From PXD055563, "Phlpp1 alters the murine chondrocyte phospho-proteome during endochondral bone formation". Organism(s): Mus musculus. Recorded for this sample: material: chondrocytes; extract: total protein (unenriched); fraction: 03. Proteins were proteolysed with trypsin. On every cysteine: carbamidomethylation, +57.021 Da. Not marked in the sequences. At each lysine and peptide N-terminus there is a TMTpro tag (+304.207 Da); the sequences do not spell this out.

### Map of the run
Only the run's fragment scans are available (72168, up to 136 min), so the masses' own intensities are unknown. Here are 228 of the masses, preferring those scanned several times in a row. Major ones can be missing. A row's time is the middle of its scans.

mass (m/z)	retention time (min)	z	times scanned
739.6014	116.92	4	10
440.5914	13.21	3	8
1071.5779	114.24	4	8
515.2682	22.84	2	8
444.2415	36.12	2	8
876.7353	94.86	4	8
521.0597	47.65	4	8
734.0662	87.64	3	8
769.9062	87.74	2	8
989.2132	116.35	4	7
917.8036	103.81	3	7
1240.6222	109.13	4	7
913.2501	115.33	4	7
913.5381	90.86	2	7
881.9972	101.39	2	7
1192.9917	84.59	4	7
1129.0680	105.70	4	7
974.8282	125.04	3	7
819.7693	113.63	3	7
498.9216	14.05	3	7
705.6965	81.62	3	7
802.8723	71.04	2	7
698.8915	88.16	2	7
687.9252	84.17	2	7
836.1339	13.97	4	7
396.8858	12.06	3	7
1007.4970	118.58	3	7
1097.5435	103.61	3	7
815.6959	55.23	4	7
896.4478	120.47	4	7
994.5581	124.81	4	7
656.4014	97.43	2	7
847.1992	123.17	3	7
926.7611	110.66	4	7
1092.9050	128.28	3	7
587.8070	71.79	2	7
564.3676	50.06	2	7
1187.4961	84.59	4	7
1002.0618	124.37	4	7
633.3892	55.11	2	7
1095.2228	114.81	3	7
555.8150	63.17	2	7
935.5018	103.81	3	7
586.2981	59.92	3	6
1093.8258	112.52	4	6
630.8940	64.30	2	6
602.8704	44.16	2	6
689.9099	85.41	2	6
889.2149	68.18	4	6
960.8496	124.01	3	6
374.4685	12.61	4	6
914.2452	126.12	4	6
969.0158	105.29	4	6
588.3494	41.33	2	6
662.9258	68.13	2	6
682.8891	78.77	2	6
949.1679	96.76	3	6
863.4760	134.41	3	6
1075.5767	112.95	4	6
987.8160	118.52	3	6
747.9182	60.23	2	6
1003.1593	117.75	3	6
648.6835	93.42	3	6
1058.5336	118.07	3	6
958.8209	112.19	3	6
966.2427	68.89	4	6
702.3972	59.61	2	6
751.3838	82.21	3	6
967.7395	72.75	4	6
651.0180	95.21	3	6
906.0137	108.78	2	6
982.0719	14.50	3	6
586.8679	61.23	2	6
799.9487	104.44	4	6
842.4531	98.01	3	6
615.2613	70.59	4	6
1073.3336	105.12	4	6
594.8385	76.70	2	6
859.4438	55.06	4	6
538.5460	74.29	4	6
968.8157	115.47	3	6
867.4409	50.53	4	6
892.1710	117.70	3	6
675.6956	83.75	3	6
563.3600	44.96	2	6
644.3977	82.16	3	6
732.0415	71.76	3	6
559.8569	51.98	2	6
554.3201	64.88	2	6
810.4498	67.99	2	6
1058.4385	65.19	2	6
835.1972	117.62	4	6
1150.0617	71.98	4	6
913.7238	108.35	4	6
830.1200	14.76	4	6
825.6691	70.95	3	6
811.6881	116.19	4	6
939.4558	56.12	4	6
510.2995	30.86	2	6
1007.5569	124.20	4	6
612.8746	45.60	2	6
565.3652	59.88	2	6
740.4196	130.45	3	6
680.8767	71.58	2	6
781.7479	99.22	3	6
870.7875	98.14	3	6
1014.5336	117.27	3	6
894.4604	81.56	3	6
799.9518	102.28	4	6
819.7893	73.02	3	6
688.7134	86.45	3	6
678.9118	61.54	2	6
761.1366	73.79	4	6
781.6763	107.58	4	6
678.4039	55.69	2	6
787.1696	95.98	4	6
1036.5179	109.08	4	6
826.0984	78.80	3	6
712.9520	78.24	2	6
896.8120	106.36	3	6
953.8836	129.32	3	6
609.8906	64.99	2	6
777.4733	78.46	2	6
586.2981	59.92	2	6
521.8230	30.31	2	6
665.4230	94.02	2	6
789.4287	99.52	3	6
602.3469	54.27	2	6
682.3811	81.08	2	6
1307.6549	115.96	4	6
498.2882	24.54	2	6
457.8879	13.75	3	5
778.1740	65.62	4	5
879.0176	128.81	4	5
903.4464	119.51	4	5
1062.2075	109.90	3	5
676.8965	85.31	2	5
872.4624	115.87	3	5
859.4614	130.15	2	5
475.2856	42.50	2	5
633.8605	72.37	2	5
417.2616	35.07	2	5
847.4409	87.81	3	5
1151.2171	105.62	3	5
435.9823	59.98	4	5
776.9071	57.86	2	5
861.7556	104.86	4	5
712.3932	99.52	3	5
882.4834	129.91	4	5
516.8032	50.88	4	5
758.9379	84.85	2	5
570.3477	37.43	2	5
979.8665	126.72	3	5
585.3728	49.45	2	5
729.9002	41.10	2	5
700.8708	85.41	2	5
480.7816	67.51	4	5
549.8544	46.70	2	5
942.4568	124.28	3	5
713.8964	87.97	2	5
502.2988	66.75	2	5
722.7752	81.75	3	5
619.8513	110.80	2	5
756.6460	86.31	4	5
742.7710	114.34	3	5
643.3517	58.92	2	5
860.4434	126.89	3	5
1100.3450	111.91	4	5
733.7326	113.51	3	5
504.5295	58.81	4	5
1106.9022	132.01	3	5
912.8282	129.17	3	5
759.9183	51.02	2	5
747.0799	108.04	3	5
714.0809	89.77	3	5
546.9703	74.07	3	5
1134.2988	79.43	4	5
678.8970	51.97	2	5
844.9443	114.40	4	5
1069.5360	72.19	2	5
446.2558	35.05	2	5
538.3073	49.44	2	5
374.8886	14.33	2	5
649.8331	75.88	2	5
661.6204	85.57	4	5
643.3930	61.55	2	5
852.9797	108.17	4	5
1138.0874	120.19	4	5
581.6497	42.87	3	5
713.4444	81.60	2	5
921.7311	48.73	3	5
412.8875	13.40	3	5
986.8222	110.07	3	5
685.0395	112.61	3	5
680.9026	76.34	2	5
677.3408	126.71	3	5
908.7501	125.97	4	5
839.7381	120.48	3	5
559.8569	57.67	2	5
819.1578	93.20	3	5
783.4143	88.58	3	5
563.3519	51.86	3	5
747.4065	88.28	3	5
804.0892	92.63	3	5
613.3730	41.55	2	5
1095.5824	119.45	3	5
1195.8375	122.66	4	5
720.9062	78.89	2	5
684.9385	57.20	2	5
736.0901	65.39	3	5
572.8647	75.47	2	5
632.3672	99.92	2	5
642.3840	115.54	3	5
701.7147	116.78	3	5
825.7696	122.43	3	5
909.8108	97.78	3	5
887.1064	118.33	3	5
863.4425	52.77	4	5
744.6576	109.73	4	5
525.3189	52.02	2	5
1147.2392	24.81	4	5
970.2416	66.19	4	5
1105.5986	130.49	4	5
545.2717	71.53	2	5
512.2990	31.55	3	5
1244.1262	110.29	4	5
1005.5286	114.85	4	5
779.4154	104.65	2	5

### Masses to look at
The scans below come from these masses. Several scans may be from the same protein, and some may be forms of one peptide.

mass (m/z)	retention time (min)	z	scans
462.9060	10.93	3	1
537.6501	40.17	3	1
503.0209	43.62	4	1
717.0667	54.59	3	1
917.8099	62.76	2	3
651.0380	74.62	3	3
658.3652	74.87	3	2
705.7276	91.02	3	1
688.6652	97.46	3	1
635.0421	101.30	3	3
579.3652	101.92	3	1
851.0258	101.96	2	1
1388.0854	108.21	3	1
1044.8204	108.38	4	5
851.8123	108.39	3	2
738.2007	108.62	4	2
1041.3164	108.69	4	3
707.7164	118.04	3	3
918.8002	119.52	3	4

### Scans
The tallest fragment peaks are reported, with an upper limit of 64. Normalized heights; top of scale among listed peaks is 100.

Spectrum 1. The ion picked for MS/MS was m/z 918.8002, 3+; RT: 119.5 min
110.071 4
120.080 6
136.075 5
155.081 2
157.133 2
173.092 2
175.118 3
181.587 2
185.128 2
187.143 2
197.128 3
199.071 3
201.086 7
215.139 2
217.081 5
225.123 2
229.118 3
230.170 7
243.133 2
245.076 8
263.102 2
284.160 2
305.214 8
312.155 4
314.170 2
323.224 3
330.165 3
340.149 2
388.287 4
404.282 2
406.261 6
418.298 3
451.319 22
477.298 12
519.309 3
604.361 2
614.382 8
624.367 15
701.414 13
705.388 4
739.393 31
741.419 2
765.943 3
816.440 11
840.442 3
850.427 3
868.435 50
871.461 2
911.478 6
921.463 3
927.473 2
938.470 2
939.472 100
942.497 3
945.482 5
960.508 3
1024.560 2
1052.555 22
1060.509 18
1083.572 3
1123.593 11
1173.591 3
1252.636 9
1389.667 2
Proposed peptide: TAFDEAIAELDTLN(+0.98)EDSYK [high, 99%]
From: 14-3-3 protein theta (Ywhaq, P68254)
Fragment ions:
  120.080 immonium F
  136.075 immonium Y
  157.133 int. AI-CO
  173.092 int. EA-CO
  185.128 int. AI
  187.143 int. TL-CO
  197.128 int. TL-H2O
  199.071 int. DT-H2O
  201.086 int. EA
  215.139 int. TL
  217.081 int. DT
  225.123 int. EL-H2O
  229.118 int. LD
  243.133 int. EL
  245.076 int. DE
  263.102 int. FD
  305.214 cleaved tag
  312.155 int. LDT-H2O
  314.170 int. EAI
  330.165 int. LDT
  406.261 b1
  451.319 y1
  477.298 b2
  614.382 y2
  624.367 b3
  701.414 y3
  739.393 b4
  816.440 y4
  840.442 a5
  850.427 b5-H2O
  868.435 b5
  911.478 a6
  921.463 b6-H2O
  927.473 y5-H2O
  939.472 b6
  945.482 y5
  1024.560 a7
  1052.555 b7
  1060.509 y6
  1123.593 b8
  1173.591 y7
  1252.636 b9
  1389.667 y9

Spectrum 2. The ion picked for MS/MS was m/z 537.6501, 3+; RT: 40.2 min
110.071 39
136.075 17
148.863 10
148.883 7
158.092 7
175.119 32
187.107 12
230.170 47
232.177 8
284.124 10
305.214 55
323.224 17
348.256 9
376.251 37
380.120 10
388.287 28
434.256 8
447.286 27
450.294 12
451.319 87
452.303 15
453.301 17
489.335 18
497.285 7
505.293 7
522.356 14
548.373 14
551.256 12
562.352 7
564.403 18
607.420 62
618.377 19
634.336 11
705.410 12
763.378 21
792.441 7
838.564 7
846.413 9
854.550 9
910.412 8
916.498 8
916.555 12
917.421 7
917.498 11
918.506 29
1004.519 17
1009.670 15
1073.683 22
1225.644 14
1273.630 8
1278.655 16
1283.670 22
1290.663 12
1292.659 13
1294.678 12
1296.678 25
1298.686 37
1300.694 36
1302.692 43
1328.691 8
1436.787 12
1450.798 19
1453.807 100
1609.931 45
Proposed peptide: AIESSPDKR [high, 99%]
From: Forkhead box protein O3 (Foxo3, Q9WVH4)
Fragment ions:
  158.092 y1-NH3
  175.119 y1
  305.214 cleaved tag
  348.256 a1
  376.251 b1
  489.335 b2
  497.285 y6++
  607.420 y2
  618.377 b3
  705.410 b4
  792.441 b5
  1004.519 b7

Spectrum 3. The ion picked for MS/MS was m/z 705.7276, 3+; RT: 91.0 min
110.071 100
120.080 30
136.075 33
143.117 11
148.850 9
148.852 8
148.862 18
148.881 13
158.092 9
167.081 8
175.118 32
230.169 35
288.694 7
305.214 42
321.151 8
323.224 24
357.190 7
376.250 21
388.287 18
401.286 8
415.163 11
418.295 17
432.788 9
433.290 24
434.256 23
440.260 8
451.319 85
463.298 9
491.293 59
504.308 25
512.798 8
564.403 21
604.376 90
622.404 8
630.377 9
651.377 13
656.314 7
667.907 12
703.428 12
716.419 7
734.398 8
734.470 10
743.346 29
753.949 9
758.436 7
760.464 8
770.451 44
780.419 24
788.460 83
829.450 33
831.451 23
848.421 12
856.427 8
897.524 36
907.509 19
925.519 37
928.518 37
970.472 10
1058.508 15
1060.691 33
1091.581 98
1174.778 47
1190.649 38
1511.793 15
Proposed peptide: WLPSHVYVNQGEILR [high, 99%]
From: Prostate tumor-overexpressed gene 1 protein homolog (Ptov1, Q91VU8)
Fragment ions:
  110.071 immonium H
  136.075 immonium Y
  158.092 y1-NH3
  175.118 y1
  305.214 cleaved tag
  401.286 y3
  463.298 a1
  491.293 b1
  512.798 b6++
  604.376 b2
  760.464 a4
  770.451 b4-H2O
  788.460 b4
  829.450 y7
  897.524 a5
  907.509 b5-H2O
  925.519 b5
  928.518 y8
  1091.581 y9
  1190.649 y10
  1511.793 y13

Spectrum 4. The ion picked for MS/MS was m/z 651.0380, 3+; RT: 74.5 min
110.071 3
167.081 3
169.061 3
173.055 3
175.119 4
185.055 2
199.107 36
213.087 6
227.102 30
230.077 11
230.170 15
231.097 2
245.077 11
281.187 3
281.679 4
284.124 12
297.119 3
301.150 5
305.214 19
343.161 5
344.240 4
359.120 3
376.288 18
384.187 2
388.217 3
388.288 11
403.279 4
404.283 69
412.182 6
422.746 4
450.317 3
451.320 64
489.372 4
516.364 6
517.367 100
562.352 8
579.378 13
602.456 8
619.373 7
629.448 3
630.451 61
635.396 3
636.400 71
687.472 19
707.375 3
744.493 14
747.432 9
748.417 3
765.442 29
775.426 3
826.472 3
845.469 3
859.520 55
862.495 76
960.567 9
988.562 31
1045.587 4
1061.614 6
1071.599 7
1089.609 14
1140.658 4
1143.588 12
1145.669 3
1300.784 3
Proposed peptide: VLIGGDETPEGQK [high, 99%]
From: UDP-glucose 6-dehydrogenase (Ugdh, O70475)
Fragment ions:
  173.055 int. GD
  199.107 int. TP
  213.087 int. ET-H2O
  227.102 int. PE
  230.077 int. GGD
  231.097 int. ET
  245.077 int. DE
  281.679 y2-NH3++
  284.124 int. PEG
  305.214 cleaved tag
  343.161 int. IGGD
  359.120 int. GGDE
  376.288 a1
  404.283 b1
  412.182 int. PEGQ
  422.746 y5-H2O++
  451.320 y1
  489.372 a2
  517.367 b2
  562.352 y2-NH3
  579.378 y2
  602.456 a3
  619.373 y3-NH3
  630.451 b3
  636.400 y3
  687.472 b4
  744.493 b5
  747.432 y4-H2O
  748.417 y4-NH3
  765.442 y4
  845.469 y5-NH3
  859.520 b6
  862.495 y5
  960.567 a7
  988.562 b7
  1061.614 a8
  1071.599 b8-H2O
  1089.609 b8

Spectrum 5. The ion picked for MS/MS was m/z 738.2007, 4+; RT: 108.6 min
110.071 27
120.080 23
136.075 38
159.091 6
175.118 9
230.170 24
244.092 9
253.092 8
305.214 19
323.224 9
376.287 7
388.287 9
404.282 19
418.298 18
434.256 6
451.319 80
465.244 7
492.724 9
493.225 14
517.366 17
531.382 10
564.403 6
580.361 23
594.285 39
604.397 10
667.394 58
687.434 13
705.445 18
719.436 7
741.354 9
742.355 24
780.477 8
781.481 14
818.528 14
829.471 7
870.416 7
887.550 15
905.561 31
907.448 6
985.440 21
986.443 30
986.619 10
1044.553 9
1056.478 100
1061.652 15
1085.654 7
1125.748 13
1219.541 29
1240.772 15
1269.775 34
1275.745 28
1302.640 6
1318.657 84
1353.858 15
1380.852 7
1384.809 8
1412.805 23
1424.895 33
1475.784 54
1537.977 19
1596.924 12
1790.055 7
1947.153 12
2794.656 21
Proposed peptide: VISTLSVGVDHLALDEIKK [high, 98%]
From: Glyoxylate reductase/hydroxypyruvate reductase (Grhpr, Q91Z53)
Fragment ions:
  110.071 immonium H
  305.214 cleaved tag
  376.287 a1
  404.282 b1
  451.319 y1
  465.244 int. VDHL
  517.366 b2
  604.397 b3
  687.434 b4-H2O
  705.445 b4
  818.528 b5
  887.550 b6-H2O
  905.561 b6
  986.619 b7-H2O
  1061.652 b8
  1125.748 y4
  1240.772 y5
  1275.745 b10
  1353.858 y6
  1384.809 a11
  1412.805 b11
  1424.895 y7
  1537.977 y8
  1596.924 b13
  1790.055 y10

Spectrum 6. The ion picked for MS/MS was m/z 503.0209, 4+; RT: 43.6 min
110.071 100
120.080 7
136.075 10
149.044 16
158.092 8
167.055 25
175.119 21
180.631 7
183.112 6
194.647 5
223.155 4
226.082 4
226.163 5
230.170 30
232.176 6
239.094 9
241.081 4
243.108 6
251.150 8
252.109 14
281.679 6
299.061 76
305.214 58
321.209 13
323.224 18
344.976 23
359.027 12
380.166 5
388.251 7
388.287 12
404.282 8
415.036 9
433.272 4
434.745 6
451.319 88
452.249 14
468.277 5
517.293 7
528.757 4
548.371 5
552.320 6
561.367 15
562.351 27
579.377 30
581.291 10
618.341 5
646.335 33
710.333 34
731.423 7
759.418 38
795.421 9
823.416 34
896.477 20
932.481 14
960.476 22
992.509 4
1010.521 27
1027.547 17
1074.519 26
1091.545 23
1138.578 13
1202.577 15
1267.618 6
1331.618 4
Proposed peptide: M(+15.99)EELHNQEVQK [high, 99%]
From: Non-POU domain-containing octamer-binding protein (Nono, Q99K48)
Fragment ions:
  110.071 immonium H
  226.163 y1++
  281.679 y2-NH3++
  305.214 cleaved tag
  380.166 int. HNQ
  451.319 y1
  452.249 b1
  468.277 y5++
  517.293 b2-CH4SO
  528.757 b6-H2O++
  561.367 y2-H2O
  562.351 y2-NH3
  579.377 y2
  581.291 b2
  646.335 b3-CH4SO
  710.333 b3
  759.418 b4-CH4SO
  795.421 a4
  823.416 b4
  896.477 b5-CH4SO
  932.481 a5
  960.476 b5
  1010.521 b6-CH4SO
  1074.519 b6
  1138.578 b7-CH4SO
  1202.577 b7
  1267.618 b8-CH4SO
  1331.618 b8

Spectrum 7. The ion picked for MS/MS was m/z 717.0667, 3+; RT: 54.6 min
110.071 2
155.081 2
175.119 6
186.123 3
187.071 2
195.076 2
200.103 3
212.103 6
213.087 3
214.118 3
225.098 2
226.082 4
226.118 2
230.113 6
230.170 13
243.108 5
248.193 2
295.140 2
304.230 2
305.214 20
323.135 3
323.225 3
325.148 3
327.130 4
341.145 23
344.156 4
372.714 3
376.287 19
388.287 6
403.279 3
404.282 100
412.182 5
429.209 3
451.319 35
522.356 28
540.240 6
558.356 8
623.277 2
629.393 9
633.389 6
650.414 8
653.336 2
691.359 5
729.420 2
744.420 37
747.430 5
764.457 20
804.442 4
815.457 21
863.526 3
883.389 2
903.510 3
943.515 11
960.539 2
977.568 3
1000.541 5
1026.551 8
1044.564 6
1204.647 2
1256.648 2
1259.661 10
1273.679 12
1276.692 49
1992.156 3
Proposed peptide: VPGADAQTQNVNQAK [high, 99%]
From: Melanoma-associated antigen D1 (Maged1, Q9QYH6)
Fragment ions:
  155.081 int. PG
  186.123 int. NV-CO
  187.071 int. AD
  200.103 int. AQ
  212.103 int. QT-H2O
  214.118 int. NV
  226.118 int. PGA
  230.113 int. QT
  243.108 int. QN
  305.214 cleaved tag
  341.145 int. PGAD
  344.156 int. TQN
  376.287 a1
  404.282 b1
  412.182 int. PGADA
  429.209 int. AQTQ
  451.319 y1
  522.356 y2
  540.240 int. PGADAQ
  558.356 b3
  629.393 b4
  633.389 y3-NH3
  650.414 y3
  744.420 b5
  747.430 y4-NH3
  764.457 y4
  815.457 b6
  863.526 y5
  943.515 b7
  960.539 y6-NH3
  977.568 y6
  1026.551 b8-H2O
  1044.564 b8

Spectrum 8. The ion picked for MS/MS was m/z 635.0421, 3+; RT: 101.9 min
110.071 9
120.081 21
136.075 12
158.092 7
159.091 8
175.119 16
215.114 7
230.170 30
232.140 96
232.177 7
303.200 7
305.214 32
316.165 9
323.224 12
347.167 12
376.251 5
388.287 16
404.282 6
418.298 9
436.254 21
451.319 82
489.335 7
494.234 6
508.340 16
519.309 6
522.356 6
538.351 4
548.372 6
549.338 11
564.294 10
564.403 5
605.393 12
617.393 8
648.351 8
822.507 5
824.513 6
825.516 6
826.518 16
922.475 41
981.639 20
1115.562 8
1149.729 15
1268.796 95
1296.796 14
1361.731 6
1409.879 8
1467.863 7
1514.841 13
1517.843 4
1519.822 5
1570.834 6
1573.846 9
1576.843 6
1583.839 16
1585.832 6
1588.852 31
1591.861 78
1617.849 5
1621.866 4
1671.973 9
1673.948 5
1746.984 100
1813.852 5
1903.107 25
Proposed peptide: MLKPAFIFDGR [high, 99%]
From: UDP-glucose 6-dehydrogenase (Ugdh, O70475)
Fragment ions:
  120.081 immonium F
  158.092 y1-NH3
  175.119 y1
  215.114 y2-NH3
  232.140 y2
  305.214 cleaved tag
  316.165 int. PAF
  347.167 y3
  436.254 b1
  494.234 y4
  549.338 b2
  922.475 y8
  981.639 b3
  1149.729 b5
  1268.796 a6
  1296.796 b6
  1409.879 b7
  1467.863 y10
  1671.973 b9
  1903.107 prec

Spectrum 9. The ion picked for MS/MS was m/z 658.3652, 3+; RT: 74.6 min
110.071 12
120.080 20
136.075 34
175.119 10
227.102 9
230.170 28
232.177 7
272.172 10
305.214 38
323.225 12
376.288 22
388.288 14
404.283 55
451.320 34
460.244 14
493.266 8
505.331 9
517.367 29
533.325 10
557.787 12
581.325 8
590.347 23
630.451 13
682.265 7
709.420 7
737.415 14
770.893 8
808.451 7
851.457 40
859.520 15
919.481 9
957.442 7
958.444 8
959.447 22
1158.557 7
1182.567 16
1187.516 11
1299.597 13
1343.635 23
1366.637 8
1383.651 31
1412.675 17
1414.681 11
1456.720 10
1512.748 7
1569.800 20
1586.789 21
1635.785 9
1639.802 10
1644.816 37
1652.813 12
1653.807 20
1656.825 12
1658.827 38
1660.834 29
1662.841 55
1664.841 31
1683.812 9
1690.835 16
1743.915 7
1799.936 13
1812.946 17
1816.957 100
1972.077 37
Against scan 4, this peptide measures about 21.98 Da heavier. The peaks in common include that scan's b1, b2, b3, b6 and y1.
Proposed peptide: VLIGGDETPEGQK, carrying a sodium ion in place of a proton (+21.982 Da) at an undetermined site [fairly high, 90%]
From: UDP-glucose 6-dehydrogenase (Ugdh, O70475)
Fragment ions:
  305.214 cleaved tag
  376.288 a1
  404.283 b1
  451.320 y1
  493.266 y6++
  517.367 b2
  557.787 y7++
  630.451 b3
  859.520 b6
  1343.635 y10
  1456.720 y11
  1569.800 y12

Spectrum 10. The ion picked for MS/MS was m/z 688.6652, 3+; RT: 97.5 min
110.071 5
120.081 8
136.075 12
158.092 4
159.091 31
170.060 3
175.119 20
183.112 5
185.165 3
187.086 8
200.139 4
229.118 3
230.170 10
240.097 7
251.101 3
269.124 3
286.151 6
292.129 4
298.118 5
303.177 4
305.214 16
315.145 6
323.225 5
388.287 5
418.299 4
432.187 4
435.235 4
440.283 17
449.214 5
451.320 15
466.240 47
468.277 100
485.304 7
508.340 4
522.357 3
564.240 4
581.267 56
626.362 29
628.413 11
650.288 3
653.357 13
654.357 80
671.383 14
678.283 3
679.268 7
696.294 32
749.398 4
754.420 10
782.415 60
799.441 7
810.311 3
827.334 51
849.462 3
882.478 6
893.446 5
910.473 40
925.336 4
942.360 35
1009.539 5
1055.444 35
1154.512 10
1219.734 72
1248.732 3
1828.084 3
Proposed peptide: YWQQVIDMN(+0.98)DYQR [high, 99%]
From: UDP-glucose 6-dehydrogenase (Ugdh, O70475)
Fragment ions:
  136.075 immonium Y
  158.092 y1-NH3
  159.091 immonium W
  175.119 y1
  229.118 int. ID
  286.151 y2-NH3
  292.129 int. YQ
  303.177 y2
  305.214 cleaved tag
  315.145 int. WQ
  440.283 a1
  449.214 y3-NH3
  466.240 y3
  468.277 b1
  564.240 y4-NH3
  581.267 y4
  626.362 a2
  654.357 b2
  678.283 y5-H2O
  679.268 y5-NH3
  696.294 y5
  754.420 a3
  782.415 b3
  810.311 y6-NH3
  827.334 y6
  882.478 a4
  893.446 b4-NH3
  910.473 b4
  925.336 y7-NH3
  942.360 y7
  1009.539 b5
  1055.444 y8
  1154.512 y9

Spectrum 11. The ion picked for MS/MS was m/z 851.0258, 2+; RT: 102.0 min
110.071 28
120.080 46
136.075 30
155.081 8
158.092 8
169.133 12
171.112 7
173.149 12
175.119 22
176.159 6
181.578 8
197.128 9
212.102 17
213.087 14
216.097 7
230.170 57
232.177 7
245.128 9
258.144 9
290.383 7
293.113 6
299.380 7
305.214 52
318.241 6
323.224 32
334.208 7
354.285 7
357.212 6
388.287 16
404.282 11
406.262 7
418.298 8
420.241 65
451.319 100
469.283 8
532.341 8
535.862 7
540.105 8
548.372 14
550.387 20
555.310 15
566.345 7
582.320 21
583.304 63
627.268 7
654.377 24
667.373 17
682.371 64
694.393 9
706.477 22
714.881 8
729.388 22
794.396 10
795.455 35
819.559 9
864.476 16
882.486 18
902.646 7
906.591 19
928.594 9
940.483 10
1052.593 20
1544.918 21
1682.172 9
Proposed peptide: DYVISLGVVK [high, 99%]
From: Importin subunit alpha-3 (Kpna4, O35343) (or a close relative)
Fragment ions:
  136.075 immonium Y
  171.112 int. LG
  258.144 int. SLG
  305.214 cleaved tag
  357.212 int. SLGV
  420.241 b1
  451.319 y1
  550.387 y2
  555.310 a2
  583.304 b2
  654.377 a3
  682.371 b3
  706.477 y4
  795.455 b4
  819.559 y5
  864.476 b5-H2O
  882.486 b5
  906.591 y6
  1052.593 b7

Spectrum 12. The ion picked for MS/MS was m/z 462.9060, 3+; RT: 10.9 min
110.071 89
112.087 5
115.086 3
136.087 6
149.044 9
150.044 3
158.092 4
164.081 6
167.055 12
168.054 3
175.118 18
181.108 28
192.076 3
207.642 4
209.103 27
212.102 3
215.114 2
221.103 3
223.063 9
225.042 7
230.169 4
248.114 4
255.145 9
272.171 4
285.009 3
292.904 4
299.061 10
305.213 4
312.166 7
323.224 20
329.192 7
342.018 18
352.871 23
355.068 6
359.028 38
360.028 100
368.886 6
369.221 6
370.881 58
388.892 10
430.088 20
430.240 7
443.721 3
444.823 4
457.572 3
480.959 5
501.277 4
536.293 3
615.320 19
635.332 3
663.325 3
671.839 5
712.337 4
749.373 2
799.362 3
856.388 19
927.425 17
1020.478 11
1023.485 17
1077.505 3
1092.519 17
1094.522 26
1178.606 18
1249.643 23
Proposed peptide: HAGSDNATGPR [high, 99%]
From: Vacuolar ATPase assembly protein VMA12 (Vma12, Q5SYH2)
Fragment ions:
  110.071 immonium H
  112.087 immonium R-NH3
  158.092 y1-NH3
  175.118 y1
  255.145 y2-NH3
  272.171 y2
  305.213 cleaved tag
  312.166 y3-NH3
  329.192 y3
  430.240 y4
  443.721 b6++
  501.277 y5
  615.320 y6
  712.337 y7-H2O
  799.362 y8-H2O
  856.388 y9-H2O
  927.425 y10-H2O

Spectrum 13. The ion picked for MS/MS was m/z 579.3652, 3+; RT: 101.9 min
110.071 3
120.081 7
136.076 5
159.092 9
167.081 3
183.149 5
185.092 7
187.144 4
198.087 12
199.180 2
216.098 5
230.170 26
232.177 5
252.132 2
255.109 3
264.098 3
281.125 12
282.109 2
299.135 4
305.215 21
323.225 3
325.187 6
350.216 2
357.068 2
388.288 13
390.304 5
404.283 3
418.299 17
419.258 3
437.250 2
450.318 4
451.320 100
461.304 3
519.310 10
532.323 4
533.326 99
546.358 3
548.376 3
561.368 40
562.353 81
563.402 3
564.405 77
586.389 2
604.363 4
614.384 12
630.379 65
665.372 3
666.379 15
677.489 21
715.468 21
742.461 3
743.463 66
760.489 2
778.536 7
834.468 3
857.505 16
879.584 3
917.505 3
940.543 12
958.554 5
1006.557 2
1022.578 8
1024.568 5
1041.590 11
Proposed peptide: LDPINTTLLK [high, 99%]
From: Protein NDRG3 (Ndrg3, Q9QYF9)
Fragment ions:
  198.087 int. NT-H2O
  216.098 int. NT
  305.215 cleaved tag
  325.187 int. PIN
  390.304 a1
  418.299 b1
  451.320 y1
  533.326 b2
  564.405 y2
  630.379 b3
  677.489 y3
  715.468 a4
  743.463 b4
  778.536 y4
  857.505 b5
  879.584 y5
  940.543 b6-H2O
  958.554 b6
  1041.590 b7-H2O

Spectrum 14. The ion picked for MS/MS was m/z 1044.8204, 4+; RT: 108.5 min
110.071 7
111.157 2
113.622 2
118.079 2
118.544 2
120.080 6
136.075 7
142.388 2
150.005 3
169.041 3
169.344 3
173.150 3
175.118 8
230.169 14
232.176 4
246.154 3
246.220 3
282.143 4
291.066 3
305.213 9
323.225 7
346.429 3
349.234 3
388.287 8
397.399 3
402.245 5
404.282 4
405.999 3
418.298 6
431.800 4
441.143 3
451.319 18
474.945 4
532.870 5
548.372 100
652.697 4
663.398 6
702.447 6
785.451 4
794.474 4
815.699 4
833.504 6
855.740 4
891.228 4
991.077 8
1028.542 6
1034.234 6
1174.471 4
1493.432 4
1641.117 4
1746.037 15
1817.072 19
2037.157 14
Proposed peptide: LITKPQNLNDAYGPPSNFLEIDVSNPQTVGVGR(+14.02) [very low, 25%] or other [medium, 75%]
From: Sorting nexin-3 (Snx3, O70492), if the peptide is right
Fragment ions:
  120.080 immonium F
  136.075 immonium Y
  246.154 y2
  282.143 int. PPS
  305.213 cleaved tag
  402.245 y4
  418.298 b1
  532.870 b4++
  702.447 b7++
  1028.542 y10
  1746.037 b10
  1817.072 b11
  2037.157 b13

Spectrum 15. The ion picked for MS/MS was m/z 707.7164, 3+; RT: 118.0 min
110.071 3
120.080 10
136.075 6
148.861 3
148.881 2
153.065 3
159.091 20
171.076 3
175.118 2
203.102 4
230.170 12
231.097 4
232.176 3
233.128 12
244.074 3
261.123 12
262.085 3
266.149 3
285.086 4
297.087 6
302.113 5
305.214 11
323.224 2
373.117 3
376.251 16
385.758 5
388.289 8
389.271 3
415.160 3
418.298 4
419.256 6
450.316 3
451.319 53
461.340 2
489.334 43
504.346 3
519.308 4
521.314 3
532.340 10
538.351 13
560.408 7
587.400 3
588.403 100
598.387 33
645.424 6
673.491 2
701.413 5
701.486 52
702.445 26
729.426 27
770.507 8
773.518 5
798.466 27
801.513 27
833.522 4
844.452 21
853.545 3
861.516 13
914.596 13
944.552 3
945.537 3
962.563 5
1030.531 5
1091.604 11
Proposed peptide: ALVICTEWDMFK [high, 99%]
From: UDP-glucose 6-dehydrogenase (Ugdh, O70475)
Fragment ions:
  120.080 immonium F
  159.091 immonium W
  203.102 int. TE-CO
  231.097 int. TE
  244.074 int. CT-H2O
  262.085 int. CT
  302.113 int. WD
  305.214 cleaved tag
  376.251 b1
  451.319 y1
  461.340 a2
  489.334 b2
  560.408 a3
  588.403 b3
  598.387 y2
  673.491 a4
  701.486 b4
  729.426 y3
  833.522 a5
  844.452 y4
  861.516 b5
  944.552 b6-H2O
  962.563 b6
  1030.531 y5
  1091.604 b7

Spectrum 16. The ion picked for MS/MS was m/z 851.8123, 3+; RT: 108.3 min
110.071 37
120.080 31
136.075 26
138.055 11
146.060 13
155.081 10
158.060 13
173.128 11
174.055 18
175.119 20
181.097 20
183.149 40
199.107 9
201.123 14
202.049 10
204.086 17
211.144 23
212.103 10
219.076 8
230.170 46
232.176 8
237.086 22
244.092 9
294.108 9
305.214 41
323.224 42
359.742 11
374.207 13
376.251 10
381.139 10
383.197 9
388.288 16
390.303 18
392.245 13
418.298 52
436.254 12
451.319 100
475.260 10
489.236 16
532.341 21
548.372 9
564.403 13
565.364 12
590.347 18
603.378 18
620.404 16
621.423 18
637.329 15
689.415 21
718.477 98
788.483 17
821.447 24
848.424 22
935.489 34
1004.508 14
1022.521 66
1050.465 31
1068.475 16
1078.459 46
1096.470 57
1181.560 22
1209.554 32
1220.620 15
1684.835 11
Proposed peptide: INAW(+31.99)NSPTLPIYEPGLK [fairly high, 90%]
From: UDP-glucose 6-dehydrogenase (Ugdh, O70475)
Fragment ions:
  136.075 immonium Y
  305.214 cleaved tag
  359.742 y4++
  374.207 int. PIY
  390.303 a1
  418.298 b1
  451.319 y1
  532.341 b2
  564.403 y2
  603.378 b3
  621.423 y3
  718.477 y4
  821.447 b4
  935.489 b5
  1004.508 b6-H2O
  1022.521 b6
  1220.620 b8

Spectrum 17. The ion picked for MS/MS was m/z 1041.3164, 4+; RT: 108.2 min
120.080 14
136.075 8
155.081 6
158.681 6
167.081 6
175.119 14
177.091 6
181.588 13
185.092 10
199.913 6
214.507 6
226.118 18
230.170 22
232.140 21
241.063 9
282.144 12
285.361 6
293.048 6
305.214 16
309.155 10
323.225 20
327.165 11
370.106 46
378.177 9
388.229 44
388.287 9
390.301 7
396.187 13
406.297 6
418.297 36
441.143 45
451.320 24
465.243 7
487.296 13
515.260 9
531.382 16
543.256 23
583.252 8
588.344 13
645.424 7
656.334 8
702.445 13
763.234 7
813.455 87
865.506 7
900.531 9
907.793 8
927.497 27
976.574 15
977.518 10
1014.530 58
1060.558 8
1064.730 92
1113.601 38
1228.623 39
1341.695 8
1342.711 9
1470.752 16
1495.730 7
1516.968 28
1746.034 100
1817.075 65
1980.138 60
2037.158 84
Proposed peptide: LITKPQNLNDAYGPPSNFLEIDVSNPQTVGVGR [high, 99%]
From: Sorting nexin-3 (Snx3, O70492)
Fragment ions:
  120.080 immonium F
  136.075 immonium Y
  155.081 int. GP
  167.081 int. PS-H2O
  175.119 y1
  185.092 int. PS
  226.118 int. PQ
  232.140 y2
  282.144 int. PPS
  305.214 cleaved tag
  309.155 int. PQT-H2O
  327.165 int. PQT
  388.229 y4
  390.301 a1
  396.187 int. PPSN
  418.297 b1
  487.296 y5
  531.382 b2
  543.256 int. PPSNF
  588.344 y6
  645.424 b6++
  656.334 int. PPSNFL
  702.445 b7++
  813.455 y8
  900.531 b11-NH3++
  927.497 y9
  1014.530 y10
  1064.730 b4
  1113.601 y11
  1228.623 y12
  1470.752 y14
  1516.968 b8
  1746.034 b10
  1817.075 b11
  1980.138 b12
  2037.158 b13

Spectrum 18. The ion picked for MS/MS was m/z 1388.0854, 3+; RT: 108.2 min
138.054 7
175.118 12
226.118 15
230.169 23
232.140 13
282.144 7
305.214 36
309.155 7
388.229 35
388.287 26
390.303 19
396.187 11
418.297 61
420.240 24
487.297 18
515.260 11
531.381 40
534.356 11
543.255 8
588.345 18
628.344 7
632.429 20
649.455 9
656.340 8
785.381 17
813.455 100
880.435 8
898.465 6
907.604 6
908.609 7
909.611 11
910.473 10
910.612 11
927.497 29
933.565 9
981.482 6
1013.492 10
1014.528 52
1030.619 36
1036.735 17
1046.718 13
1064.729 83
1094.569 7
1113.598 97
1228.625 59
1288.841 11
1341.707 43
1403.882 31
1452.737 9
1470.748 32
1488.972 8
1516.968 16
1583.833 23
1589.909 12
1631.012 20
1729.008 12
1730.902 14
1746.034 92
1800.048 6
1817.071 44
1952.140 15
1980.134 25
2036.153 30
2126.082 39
Same neutral mass as scan 17, in a different charge state and at about the same time. Recurring here: scan 17's y5, y6, y8, y9, y10, y11, y12 and y14.
Proposed peptide: LITKPQNLNDAYGPPSNFLEIDVSNPQTVGVGR [high, 99%]
From: Sorting nexin-3 (Snx3, O70492)
Fragment ions:
  175.118 y1
  226.118 int. PQ
  232.140 y2
  282.144 int. PPS
  305.214 cleaved tag
  388.229 y4
  390.303 a1
  396.187 int. PPSN
  418.297 b1
  487.297 y5
  531.381 b2
  534.356 int. TK
  543.255 int. PPSNF
  588.345 y6
  632.429 b3
  656.340 int. PPSNFL
  813.455 y8
  910.473 y9-NH3
  927.497 y9
  1014.528 y10
  1036.735 a4
  1046.718 b4-H2O
  1064.729 b4
  1113.598 y11
  1228.625 y12
  1341.707 y13
  1403.882 b7
  1452.737 y14-H2O
  1470.748 y14
  1488.972 a8
  1516.968 b8
  1583.833 y15
  1631.012 b9
  1729.008 b10-NH3
  1730.902 y16
  1746.034 b10
  1800.048 b11-NH3
  1817.071 b11
  1952.140 a12
  1980.134 b12
  2126.082 y20

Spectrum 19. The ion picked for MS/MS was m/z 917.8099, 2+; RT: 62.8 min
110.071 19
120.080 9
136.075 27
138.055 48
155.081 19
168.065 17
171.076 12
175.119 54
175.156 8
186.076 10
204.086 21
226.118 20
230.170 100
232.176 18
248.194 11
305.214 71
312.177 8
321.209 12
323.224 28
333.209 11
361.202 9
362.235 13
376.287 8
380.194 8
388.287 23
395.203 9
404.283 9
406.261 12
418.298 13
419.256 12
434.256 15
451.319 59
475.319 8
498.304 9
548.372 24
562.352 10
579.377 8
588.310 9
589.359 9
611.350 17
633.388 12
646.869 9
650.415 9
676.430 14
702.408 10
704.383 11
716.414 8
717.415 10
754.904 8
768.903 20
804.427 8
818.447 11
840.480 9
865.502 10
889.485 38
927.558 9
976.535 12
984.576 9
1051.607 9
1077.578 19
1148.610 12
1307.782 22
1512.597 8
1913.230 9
Proposed peptide: unknown

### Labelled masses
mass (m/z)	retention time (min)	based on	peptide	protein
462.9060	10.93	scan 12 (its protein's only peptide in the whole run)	HAGSDNATGPR	Vma12 (rests on one peptide)
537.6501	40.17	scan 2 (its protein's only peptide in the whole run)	AIESSPDKR	Foxo3 (rests on one peptide)
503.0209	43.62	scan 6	M(+15.99)EELHNQEVQK	Nono
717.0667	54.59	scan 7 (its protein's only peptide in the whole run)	VPGADAQTQNVNQAK	Maged1 (rests on one peptide)
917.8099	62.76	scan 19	unknown	-
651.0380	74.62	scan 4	VLIGGDETPEGQK	Ugdh
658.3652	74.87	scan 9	VLIGGDETPEGQK plus a sodium ion in place of a proton (+21.982 Da), site not determined	Ugdh
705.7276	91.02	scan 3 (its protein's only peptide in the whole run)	WLPSHVYVNQGEILR	Ptov1 (rests on one peptide)
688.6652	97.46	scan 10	YWQQVIDMN(+0.98)DYQR	Ugdh
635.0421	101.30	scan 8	MLKPAFIFDGR	Ugdh
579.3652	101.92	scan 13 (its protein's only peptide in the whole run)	LDPINTTLLK	Ndrg3 (rests on one peptide)
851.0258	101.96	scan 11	DYVISLGVVK	Kpna4 (or a close relative)
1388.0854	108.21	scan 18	LITKPQNLNDAYGPPSNFLEIDVSNPQTVGVGR	Snx3
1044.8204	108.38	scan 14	LITKPQNLNDAYGPPSNFLEIDVSNPQTVGVGR(+14.02) (only a guess)	Snx3, if the peptide is right
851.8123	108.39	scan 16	INAW(+31.99)NSPTLPIYEPGLK	Ugdh
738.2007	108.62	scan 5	VISTLSVGVDHLALDEIKK	Grhpr
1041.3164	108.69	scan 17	LITKPQNLNDAYGPPSNFLEIDVSNPQTVGVGR	Snx3
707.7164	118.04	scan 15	ALVICTEWDMFK	Ugdh
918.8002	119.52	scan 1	TAFDEAIAELDTLN(+0.98)EDSYK	Ywhaq

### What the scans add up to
- Scans 4, 8, 9, 10, 15 and 16: 5 peptides of UDP-glucose 6-dehydrogenase (Ugdh, O70475). These scans cover residues 42-58, 178-190, 299-311, 410-421 and 432-442 of its 493 residues.